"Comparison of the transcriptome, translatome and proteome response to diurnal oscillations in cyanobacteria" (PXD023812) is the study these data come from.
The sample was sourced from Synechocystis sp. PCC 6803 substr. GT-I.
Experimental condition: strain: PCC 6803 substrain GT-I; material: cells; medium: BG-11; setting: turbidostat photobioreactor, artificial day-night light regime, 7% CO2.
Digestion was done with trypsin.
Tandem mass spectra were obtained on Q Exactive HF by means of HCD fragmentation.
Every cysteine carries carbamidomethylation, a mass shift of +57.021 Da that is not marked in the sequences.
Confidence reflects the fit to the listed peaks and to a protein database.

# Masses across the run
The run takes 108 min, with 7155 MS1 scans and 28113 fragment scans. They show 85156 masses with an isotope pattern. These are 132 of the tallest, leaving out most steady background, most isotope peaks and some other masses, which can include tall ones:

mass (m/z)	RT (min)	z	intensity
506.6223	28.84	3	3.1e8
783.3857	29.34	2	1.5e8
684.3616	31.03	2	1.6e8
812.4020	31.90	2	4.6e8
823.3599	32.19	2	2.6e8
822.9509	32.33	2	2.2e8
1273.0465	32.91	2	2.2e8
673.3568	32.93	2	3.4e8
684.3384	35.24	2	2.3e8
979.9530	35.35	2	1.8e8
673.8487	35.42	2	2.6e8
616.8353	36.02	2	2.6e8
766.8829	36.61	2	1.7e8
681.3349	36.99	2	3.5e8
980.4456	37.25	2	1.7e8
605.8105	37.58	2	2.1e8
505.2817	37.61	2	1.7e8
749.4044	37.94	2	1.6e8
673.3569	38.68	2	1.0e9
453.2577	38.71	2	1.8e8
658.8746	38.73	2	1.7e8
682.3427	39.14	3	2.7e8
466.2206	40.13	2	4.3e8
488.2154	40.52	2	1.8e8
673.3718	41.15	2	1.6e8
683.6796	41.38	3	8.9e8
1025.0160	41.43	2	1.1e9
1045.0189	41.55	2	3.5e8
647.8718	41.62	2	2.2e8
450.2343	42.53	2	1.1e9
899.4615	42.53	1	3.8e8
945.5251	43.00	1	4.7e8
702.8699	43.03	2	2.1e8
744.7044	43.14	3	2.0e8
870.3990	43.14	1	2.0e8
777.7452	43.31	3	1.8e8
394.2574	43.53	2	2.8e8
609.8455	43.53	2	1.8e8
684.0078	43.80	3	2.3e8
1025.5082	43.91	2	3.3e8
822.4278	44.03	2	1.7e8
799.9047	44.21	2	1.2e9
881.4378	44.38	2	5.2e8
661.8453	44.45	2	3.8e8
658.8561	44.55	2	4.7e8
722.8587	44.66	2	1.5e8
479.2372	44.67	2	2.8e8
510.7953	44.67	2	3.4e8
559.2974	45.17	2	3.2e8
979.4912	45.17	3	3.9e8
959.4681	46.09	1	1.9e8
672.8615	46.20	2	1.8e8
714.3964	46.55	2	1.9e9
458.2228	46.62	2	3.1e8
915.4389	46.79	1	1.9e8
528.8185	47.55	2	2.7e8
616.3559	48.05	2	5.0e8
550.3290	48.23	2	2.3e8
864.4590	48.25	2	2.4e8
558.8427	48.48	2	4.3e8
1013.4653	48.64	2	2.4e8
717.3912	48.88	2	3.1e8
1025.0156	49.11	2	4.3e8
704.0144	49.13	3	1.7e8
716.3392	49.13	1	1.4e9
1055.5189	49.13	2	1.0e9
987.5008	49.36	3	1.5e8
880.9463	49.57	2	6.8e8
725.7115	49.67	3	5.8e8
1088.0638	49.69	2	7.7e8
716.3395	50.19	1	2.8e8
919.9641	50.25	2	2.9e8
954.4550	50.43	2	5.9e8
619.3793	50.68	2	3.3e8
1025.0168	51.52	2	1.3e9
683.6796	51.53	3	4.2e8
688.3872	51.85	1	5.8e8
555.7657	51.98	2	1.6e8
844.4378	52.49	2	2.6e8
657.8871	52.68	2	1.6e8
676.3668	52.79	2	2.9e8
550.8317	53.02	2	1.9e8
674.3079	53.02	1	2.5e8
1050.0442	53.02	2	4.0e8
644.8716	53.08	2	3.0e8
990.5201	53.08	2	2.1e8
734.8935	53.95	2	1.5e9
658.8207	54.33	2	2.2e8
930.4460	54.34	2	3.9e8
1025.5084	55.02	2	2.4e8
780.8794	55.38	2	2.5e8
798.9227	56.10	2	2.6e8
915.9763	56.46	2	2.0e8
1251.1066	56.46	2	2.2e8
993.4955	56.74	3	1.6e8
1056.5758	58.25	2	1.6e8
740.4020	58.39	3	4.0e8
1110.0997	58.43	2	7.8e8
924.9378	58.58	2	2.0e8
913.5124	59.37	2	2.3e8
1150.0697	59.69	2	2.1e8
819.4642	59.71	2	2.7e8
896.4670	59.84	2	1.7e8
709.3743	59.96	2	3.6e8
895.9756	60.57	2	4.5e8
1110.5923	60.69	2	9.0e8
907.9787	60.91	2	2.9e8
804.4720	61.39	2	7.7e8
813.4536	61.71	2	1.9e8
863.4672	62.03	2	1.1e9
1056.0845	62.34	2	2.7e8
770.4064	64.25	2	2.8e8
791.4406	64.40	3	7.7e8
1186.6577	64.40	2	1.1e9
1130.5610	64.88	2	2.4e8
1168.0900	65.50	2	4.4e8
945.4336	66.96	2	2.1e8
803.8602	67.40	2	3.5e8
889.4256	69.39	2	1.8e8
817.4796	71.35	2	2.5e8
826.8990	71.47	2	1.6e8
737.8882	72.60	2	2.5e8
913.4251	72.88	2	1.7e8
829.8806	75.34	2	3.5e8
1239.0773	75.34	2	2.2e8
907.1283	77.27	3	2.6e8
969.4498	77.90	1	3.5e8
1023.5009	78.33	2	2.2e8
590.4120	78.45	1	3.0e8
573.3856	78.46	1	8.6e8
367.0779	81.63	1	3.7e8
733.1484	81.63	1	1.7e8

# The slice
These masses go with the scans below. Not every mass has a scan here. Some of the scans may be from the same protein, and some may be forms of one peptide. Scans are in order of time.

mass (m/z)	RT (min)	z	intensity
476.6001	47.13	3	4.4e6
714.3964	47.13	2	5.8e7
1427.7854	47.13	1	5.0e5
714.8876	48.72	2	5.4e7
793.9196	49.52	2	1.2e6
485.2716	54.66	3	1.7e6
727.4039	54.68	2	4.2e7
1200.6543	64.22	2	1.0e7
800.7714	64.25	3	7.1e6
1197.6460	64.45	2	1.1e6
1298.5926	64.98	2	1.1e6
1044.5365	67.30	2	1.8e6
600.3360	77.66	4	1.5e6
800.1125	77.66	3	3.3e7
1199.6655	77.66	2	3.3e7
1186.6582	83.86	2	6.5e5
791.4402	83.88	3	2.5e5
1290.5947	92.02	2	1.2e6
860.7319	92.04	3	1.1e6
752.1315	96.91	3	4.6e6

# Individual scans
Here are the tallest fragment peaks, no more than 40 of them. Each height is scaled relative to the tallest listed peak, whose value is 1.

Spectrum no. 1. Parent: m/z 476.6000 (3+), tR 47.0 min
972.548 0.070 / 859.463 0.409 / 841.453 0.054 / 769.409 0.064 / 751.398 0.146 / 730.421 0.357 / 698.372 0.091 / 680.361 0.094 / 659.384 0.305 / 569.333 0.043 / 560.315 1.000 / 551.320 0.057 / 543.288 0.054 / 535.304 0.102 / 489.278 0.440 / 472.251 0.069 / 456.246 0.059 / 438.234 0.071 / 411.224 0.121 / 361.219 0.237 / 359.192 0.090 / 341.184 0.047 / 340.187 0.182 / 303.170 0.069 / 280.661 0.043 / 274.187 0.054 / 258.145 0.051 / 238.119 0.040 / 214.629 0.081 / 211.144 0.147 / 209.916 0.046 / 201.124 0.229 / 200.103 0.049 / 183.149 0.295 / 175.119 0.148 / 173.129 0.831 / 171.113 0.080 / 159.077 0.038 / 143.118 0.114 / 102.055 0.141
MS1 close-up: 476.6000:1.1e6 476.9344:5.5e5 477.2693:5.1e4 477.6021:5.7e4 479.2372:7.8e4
Fragment matches:
102.055  imm. E
143.118  int. LG-CO
159.077  int. GT
171.113  int. LG
173.129  a2
175.119  y1
183.149  int. PI-CO
200.103  int. AQ
201.124  b2
211.144  int. PI
258.145  b3
274.187  y2
280.661  y5++
340.187  int. PIE
341.184  b4-H2O
359.192  b4
361.219  y3
411.224  int. PIEA
438.234  b5-H2O
456.246  b5
472.251  y4-NH3
489.278  y4
535.304  y10++
543.288  y5-NH3
551.320  b6-H2O
560.315  y5
569.333  b6
659.384  y6
680.361  b7-H2O
698.372  b7
730.421  y7
751.398  b8-H2O
769.409  b8
841.453  y8-H2O
859.463  y8
972.548  y9
Candidates:
  SLGTPIEAVAQSVR: 99%

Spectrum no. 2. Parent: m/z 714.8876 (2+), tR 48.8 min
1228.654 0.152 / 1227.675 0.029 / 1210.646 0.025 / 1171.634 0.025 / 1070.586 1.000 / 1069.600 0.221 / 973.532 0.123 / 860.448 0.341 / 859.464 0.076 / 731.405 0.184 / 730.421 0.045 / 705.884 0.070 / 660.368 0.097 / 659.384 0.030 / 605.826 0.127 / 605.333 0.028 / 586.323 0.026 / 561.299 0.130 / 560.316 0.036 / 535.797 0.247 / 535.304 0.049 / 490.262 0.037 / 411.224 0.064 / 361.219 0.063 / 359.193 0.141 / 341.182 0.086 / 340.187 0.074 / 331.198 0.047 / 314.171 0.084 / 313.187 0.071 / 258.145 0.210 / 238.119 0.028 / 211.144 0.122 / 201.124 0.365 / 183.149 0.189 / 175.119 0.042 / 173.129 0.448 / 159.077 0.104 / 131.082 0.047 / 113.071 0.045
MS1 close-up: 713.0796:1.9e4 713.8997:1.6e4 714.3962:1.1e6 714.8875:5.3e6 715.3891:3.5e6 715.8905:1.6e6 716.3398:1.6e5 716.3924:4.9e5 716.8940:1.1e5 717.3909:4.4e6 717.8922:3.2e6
Against scan 1, this peptide measures about 0.98 Da heavier. Recurring here: that scan's b2, b3, b4, y1 and y3. Shifted by that mass: scan 1's y4 to 490.262, y5 to 561.299, y6 to 660.368, y7 to 731.405, y8 to 860.448.
Fragment matches:
131.082  int. GT-CO
159.077  int. GT
173.129  a2
175.119  y1
183.149  int. PI-CO
201.124  b2
211.144  int. PI
258.145  b3
314.171  int. IEA
331.198  a4
340.187  int. PIE
341.182  b4-H2O
359.193  b4
361.219  y3
411.224  int. PIEA
490.262  y4
535.797  y10++
561.299  y5
586.323  y11++
605.826  y12-H2O++
660.368  y6
705.884  parent-H2O++
731.405  y7
860.448  y8
973.532  y9
1070.586  y10
1171.634  y11
1210.646  y12-H2O
1228.654  y12
Candidates:
  SLGTPIEAVAQ[+0.9840]SVR: 99%

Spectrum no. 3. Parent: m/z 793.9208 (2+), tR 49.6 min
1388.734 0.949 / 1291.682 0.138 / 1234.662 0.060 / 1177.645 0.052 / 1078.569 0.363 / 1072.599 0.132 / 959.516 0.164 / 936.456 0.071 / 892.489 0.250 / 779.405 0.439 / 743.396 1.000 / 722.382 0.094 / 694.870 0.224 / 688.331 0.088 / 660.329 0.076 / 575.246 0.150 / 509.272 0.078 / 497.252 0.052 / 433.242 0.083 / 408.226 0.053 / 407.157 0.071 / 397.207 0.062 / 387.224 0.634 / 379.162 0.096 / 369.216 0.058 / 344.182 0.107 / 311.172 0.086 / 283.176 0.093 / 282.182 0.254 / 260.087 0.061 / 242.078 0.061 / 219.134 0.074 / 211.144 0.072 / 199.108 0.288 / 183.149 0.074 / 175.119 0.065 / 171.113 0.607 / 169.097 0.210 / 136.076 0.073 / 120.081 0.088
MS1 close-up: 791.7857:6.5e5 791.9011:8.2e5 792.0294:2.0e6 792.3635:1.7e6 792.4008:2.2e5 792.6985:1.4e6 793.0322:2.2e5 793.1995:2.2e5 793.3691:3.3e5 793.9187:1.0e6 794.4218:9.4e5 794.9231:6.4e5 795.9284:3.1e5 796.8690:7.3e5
Fragment matches:
136.076  imm. Y
171.113  a2
175.119  y1
199.108  b2
311.172  int. PGGV
408.226  int. PPGGV
497.252  int. PGGVW
509.272  b6
694.870  y13++
722.382  y6
743.396  y14++
779.405  y7
892.489  y8
1078.569  y9
1177.645  y10
1234.662  y11
1291.682  y12
1388.734  y13
Candidates:
  TPPGGVWLGPSSIYR: 99%

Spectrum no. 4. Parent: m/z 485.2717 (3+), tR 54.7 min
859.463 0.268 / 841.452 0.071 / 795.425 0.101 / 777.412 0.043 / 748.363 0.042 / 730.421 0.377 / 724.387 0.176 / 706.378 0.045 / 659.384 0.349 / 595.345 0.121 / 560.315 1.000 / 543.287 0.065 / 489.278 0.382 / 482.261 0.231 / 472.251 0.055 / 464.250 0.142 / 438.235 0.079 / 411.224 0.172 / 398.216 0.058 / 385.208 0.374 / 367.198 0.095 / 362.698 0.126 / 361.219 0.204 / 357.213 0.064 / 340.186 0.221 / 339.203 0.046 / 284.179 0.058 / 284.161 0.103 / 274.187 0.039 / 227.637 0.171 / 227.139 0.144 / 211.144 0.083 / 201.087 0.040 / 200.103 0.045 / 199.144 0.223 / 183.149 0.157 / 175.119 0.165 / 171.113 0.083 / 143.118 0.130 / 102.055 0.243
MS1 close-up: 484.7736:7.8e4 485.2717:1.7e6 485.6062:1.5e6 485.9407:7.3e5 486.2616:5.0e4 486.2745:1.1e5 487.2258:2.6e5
Relative to scan 1, this peptide measures about 26.02 Da heavier. Recurring here: that scan's y1, y2, y3, y4, y5, y6, y7 and y8. Shifted by that mass: scan 1's b2 to 227.139, b3 to 284.161, b4 to 385.208, b5 to 482.261, b6 to 595.345.
Fragment matches:
102.055  imm. E
143.118  int. LG-CO
171.113  int. LG
175.119  y1
183.149  int. PI-CO
199.144  a2
200.103  int. AQ
201.087  int. EA
211.144  int. PI
227.139  b2
274.187  y2
284.161  b3
340.186  int. PIE
357.213  a4
361.219  y3
367.198  b4-H2O
385.208  b4
411.224  int. PIEA
464.250  b5-H2O
472.251  y4-NH3
482.261  b5
489.278  y4
543.287  y5-NH3
560.315  y5
595.345  b6
659.384  y6
706.378  b7-H2O
724.387  b7
730.421  y7
777.412  b8-H2O
795.425  b8
841.452  y8-H2O
859.463  y8
Candidates:
  [+26.0157]-SLGTPIEAVAQSVR: 90%

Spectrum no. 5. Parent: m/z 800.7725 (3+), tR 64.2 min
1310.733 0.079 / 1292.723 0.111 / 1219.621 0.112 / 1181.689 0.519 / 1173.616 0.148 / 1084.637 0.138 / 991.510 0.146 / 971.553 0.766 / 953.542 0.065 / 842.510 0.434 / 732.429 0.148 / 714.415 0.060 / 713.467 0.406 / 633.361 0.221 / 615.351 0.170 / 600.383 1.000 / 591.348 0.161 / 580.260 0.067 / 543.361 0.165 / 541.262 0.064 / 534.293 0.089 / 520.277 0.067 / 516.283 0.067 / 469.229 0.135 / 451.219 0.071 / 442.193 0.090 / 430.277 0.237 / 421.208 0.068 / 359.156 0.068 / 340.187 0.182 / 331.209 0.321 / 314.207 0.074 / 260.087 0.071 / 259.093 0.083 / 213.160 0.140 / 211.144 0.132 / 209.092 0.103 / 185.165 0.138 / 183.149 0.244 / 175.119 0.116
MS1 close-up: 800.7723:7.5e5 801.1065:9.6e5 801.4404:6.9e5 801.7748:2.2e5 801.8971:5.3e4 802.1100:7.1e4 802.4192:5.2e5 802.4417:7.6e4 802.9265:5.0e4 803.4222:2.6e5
Fragment matches:
175.119  y1
183.149  int. PI-CO
185.165  a2
211.144  int. PI
213.160  b2
259.093  int. EE
260.087  int. SGD
314.207  b3
331.209  y3
340.187  int. T[+27.9949]PI
359.156  int. VSGD
421.208  int. VTYG
430.277  y4
469.229  int. T[+27.9949]PIE
516.283  b5-H2O
534.293  b5
543.361  y5
591.348  y11++
600.383  y6
615.351  b6-H2O
633.361  b6
713.467  y7
714.415  b7-H2O
732.429  b7
842.510  y8
953.542  y9-H2O
971.553  y9
991.510  b10
1084.637  y10
1181.689  y11
1219.621  b12
1292.723  y12-H2O
1310.733  y12
Candidates:
  LVTYGVVSGDVT[+27.9949]PIEEIGLVGVR: 90%

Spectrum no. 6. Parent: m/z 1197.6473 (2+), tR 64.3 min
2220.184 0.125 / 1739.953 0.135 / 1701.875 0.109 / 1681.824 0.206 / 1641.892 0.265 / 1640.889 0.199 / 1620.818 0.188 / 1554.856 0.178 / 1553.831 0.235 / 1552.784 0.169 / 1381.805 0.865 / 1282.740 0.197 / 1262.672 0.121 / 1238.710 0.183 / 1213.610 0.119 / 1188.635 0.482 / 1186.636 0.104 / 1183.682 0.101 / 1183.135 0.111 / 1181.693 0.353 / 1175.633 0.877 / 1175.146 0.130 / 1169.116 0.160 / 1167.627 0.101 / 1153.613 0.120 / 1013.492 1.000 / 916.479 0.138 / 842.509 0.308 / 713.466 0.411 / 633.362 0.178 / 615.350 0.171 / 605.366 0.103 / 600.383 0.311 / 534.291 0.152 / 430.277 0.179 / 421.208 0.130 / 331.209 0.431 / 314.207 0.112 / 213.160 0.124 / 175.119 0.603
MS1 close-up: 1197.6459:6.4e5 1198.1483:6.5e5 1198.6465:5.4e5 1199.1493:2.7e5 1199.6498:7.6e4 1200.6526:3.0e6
Fragment matches: no ion series assigned
Candidates: no confident match

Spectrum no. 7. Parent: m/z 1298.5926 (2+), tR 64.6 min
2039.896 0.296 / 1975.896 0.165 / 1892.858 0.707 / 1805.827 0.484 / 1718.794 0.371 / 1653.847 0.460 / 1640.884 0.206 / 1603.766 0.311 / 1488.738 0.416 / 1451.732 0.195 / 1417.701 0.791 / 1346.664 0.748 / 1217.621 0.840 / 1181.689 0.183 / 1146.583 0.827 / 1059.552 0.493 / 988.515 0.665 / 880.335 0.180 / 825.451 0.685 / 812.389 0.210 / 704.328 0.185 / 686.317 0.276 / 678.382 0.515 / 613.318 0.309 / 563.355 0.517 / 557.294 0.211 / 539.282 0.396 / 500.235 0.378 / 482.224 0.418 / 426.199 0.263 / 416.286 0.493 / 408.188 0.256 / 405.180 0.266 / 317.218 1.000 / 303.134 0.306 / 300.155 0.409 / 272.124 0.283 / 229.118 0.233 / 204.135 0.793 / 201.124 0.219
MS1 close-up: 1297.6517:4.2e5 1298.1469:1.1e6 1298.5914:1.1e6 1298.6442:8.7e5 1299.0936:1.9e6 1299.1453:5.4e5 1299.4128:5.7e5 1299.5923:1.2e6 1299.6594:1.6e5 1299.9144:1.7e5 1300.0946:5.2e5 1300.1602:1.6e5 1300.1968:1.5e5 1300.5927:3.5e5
Fragment matches:
201.124  a2
204.135  y2
229.118  b2
272.124  int. AAE
300.155  b3
317.218  y3
405.180  int. SGLM[+15.9949]
416.286  y4
426.199  b5-H2O
539.282  b6-H2O
557.294  b6
563.355  y5
678.382  y6
686.317  b7-H2O
704.328  b7
825.451  y7
988.515  y8
1059.552  y9
1146.583  y10
1217.621  y11
1346.664  y12
1417.701  y13
1488.738  y14
1603.766  y15
1718.794  y16
1805.827  y17
1892.858  y18
1975.896  y19-CH4SO
2039.896  y19
Candidates:
  EVASGLM[+15.9949]SSDDAAEASAYFDFVIGK: 99%

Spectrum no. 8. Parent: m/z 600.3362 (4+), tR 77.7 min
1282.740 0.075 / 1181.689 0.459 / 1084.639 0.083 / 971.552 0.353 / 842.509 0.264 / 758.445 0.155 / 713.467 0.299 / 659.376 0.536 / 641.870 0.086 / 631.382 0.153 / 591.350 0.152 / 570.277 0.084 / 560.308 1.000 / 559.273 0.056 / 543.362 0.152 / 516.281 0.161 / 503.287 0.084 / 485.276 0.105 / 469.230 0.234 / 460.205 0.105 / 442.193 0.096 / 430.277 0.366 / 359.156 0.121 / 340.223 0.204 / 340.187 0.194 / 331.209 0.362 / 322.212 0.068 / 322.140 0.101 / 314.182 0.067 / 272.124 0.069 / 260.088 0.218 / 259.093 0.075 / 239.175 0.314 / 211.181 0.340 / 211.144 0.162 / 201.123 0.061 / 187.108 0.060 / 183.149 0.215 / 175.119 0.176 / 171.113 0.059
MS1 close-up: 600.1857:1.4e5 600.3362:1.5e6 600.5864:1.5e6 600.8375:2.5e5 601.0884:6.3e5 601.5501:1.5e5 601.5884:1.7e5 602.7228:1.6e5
Against scan 5, the neutral mass is about 1.98 Da lighter. The peaks in common include that scan's y4, y5, y7, y8, y9, y10, y11 and y11++.
Fragment matches:
171.113  int. IG
175.119  y1
183.149  int. PI-CO
187.108  int. VS
201.123  int. VT
211.144  int. PI
211.181  a2
239.175  b2
259.093  int. EE
260.088  int. SGD
272.124  int. GDV
314.182  y3-NH3
322.140  int. TYG
322.212  b3-H2O
331.209  y3
340.187  int. PIE
340.223  b3
359.156  int. VSGD
430.277  y4
469.230  int. PIEE
485.276  b4-H2O
503.287  b4
543.362  y5
560.308  b5
591.350  y11++
631.382  a6
641.870  y12++
659.376  b6
713.467  y7
758.445  b7
842.509  y8
971.552  y9
1084.639  y10
1181.689  y11
1282.740  y12
Candidates:
  [+26.0157]-LVTYGVVSGDVTPIEEIGLVGVR: 90%

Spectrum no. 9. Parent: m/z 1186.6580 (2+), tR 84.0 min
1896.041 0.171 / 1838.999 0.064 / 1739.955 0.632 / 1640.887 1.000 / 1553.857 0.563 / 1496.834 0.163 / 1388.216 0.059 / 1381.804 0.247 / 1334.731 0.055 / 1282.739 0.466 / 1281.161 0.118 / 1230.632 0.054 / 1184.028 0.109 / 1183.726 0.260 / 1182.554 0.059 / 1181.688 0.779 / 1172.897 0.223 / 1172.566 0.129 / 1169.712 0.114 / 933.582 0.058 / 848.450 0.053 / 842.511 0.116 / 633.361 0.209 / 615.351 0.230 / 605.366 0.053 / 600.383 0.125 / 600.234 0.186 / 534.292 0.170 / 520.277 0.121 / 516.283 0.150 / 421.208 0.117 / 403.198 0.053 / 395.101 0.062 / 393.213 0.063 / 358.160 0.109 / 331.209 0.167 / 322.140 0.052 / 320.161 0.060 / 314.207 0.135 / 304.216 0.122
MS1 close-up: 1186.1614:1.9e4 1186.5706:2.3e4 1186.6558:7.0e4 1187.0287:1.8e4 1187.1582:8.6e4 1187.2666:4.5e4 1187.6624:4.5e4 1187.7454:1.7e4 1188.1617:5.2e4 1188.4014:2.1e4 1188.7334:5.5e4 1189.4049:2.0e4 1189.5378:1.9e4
Relative to scan 8, the neutral mass is about 26.01 Da lighter. Shared peaks include scan 8's y3, y8, y11 and y12. Shifted by that mass: that scan's b3 to 314.207, b5 to 534.292, b6 to 633.361.
Fragment matches:
314.207  b3
320.161  int. YGV
322.140  int. TYG
331.209  y3
421.208  int. VTYG
516.283  b5-H2O
534.292  b5
600.383  y6
605.366  a6
615.351  b6-H2O
633.361  b6
842.511  y8
1181.688  y11
1282.739  y12
1381.804  y13
1496.834  y14
1553.857  y15
1640.887  y16
1739.955  y17
1896.041  y19
Candidates:
  LVTYGVVSGDVTPIEEIGLVGVR: 99%

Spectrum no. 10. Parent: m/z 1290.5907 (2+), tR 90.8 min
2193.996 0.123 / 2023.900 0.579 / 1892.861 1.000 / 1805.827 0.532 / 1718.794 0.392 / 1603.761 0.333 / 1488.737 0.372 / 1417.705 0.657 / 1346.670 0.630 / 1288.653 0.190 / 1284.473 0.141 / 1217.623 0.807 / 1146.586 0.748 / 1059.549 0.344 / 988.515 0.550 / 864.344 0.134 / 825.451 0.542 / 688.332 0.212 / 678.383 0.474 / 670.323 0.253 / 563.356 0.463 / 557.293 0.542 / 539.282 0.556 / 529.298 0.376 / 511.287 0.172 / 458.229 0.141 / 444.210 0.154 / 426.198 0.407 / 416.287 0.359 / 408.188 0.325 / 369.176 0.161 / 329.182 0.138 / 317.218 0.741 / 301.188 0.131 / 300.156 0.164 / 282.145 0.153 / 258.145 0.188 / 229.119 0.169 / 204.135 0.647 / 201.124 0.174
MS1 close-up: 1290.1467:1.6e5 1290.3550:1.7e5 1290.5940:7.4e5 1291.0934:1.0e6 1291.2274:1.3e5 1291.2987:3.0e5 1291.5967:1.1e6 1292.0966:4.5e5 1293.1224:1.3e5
Compared with scan 7, this peptide measures about 16.00 Da lighter. Shared peaks include scan 7's y11, y12, y13, y14, y15, y16, y17 and y18. Shifted by that mass: scan 7's b7 to 688.332, y19 to 2023.900.
Fragment matches:
201.124  a2
204.135  y2
229.119  b2
258.145  int. VAS
282.145  b3-H2O
300.156  b3
317.218  y3
329.182  int. ASGL
369.176  b4-H2O
416.287  y4
426.198  b5-H2O
444.210  b5
529.298  a6
539.282  b6-H2O
557.293  b6
563.356  y5
670.323  b7-H2O
678.383  y6
688.332  b7
825.451  y7
988.515  y8
1059.549  y9
1146.586  y10
1217.623  y11
1346.670  y12
1417.705  y13
1488.737  y14
1603.761  y15
1718.794  y16
1805.827  y17
1892.861  y18
2023.900  y19
2193.996  y21
Candidates:
  EVASGLMSSDDAAEASAYFDFVIGK: 99%

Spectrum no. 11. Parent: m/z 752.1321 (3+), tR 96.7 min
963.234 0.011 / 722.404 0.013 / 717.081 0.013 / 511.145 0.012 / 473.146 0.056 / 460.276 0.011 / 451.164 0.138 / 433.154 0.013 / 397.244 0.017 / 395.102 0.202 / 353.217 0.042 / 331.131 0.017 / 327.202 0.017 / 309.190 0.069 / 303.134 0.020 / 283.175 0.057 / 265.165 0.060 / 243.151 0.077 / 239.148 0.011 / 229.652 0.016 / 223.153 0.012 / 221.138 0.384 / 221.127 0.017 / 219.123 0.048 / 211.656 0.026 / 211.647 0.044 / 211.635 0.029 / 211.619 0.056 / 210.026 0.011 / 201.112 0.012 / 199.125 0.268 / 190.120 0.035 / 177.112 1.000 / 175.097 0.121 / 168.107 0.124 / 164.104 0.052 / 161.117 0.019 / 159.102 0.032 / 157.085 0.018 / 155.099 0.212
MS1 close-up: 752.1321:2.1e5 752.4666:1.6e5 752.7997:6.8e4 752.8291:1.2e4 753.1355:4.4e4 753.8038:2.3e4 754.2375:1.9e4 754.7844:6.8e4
Fragment matches: no ion series assigned
Candidates: unassigned

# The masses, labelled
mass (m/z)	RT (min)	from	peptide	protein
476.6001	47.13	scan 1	SLGTPIEAVAQSVR	apcA
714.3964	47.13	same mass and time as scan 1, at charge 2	SLGTPIEAVAQSVR	apcA
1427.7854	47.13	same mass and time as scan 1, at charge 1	SLGTPIEAVAQSVR	apcA
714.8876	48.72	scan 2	SLGTPIEAVAQ[+0.9840]SVR	apcA
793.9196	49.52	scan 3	TPPGGVWLGPSSIYR	Slr1931 protein (P74483)
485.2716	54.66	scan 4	[+26.0157]-SLGTPIEAVAQSVR	apcA
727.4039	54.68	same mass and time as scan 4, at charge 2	[+26.0157]-SLGTPIEAVAQSVR	apcA
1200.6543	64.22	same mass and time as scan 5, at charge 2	LVTYGVVSGDVT[+27.9949]PIEEIGLVGVR	apcA
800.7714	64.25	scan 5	LVTYGVVSGDVT[+27.9949]PIEEIGLVGVR	apcA
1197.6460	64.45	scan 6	no label	-
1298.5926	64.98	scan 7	EVASGLM[+15.9949]SSDDAAEASAYFDFVIGK	apcA
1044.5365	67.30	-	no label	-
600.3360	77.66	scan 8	[+26.0157]-LVTYGVVSGDVTPIEEIGLVGVR	apcA
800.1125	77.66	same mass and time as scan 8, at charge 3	[+26.0157]-LVTYGVVSGDVTPIEEIGLVGVR	apcA
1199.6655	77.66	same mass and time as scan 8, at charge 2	[+26.0157]-LVTYGVVSGDVTPIEEIGLVGVR	apcA
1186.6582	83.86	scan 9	LVTYGVVSGDVTPIEEIGLVGVR	apcA
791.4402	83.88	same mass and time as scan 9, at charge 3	LVTYGVVSGDVTPIEEIGLVGVR	apcA
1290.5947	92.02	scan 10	EVASGLMSSDDAAEASAYFDFVIGK	apcA
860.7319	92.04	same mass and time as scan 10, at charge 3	EVASGLMSSDDAAEASAYFDFVIGK	apcA
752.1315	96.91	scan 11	no label	-

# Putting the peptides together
- Scans 1, 2, 4, 5, 7, 8, 9 and 10: 3 peptides of Allophycocyanin alpha chain (apcA, Q01951). These scans cover residues 91-113, 118-131 and 135-159 of its 161 residues.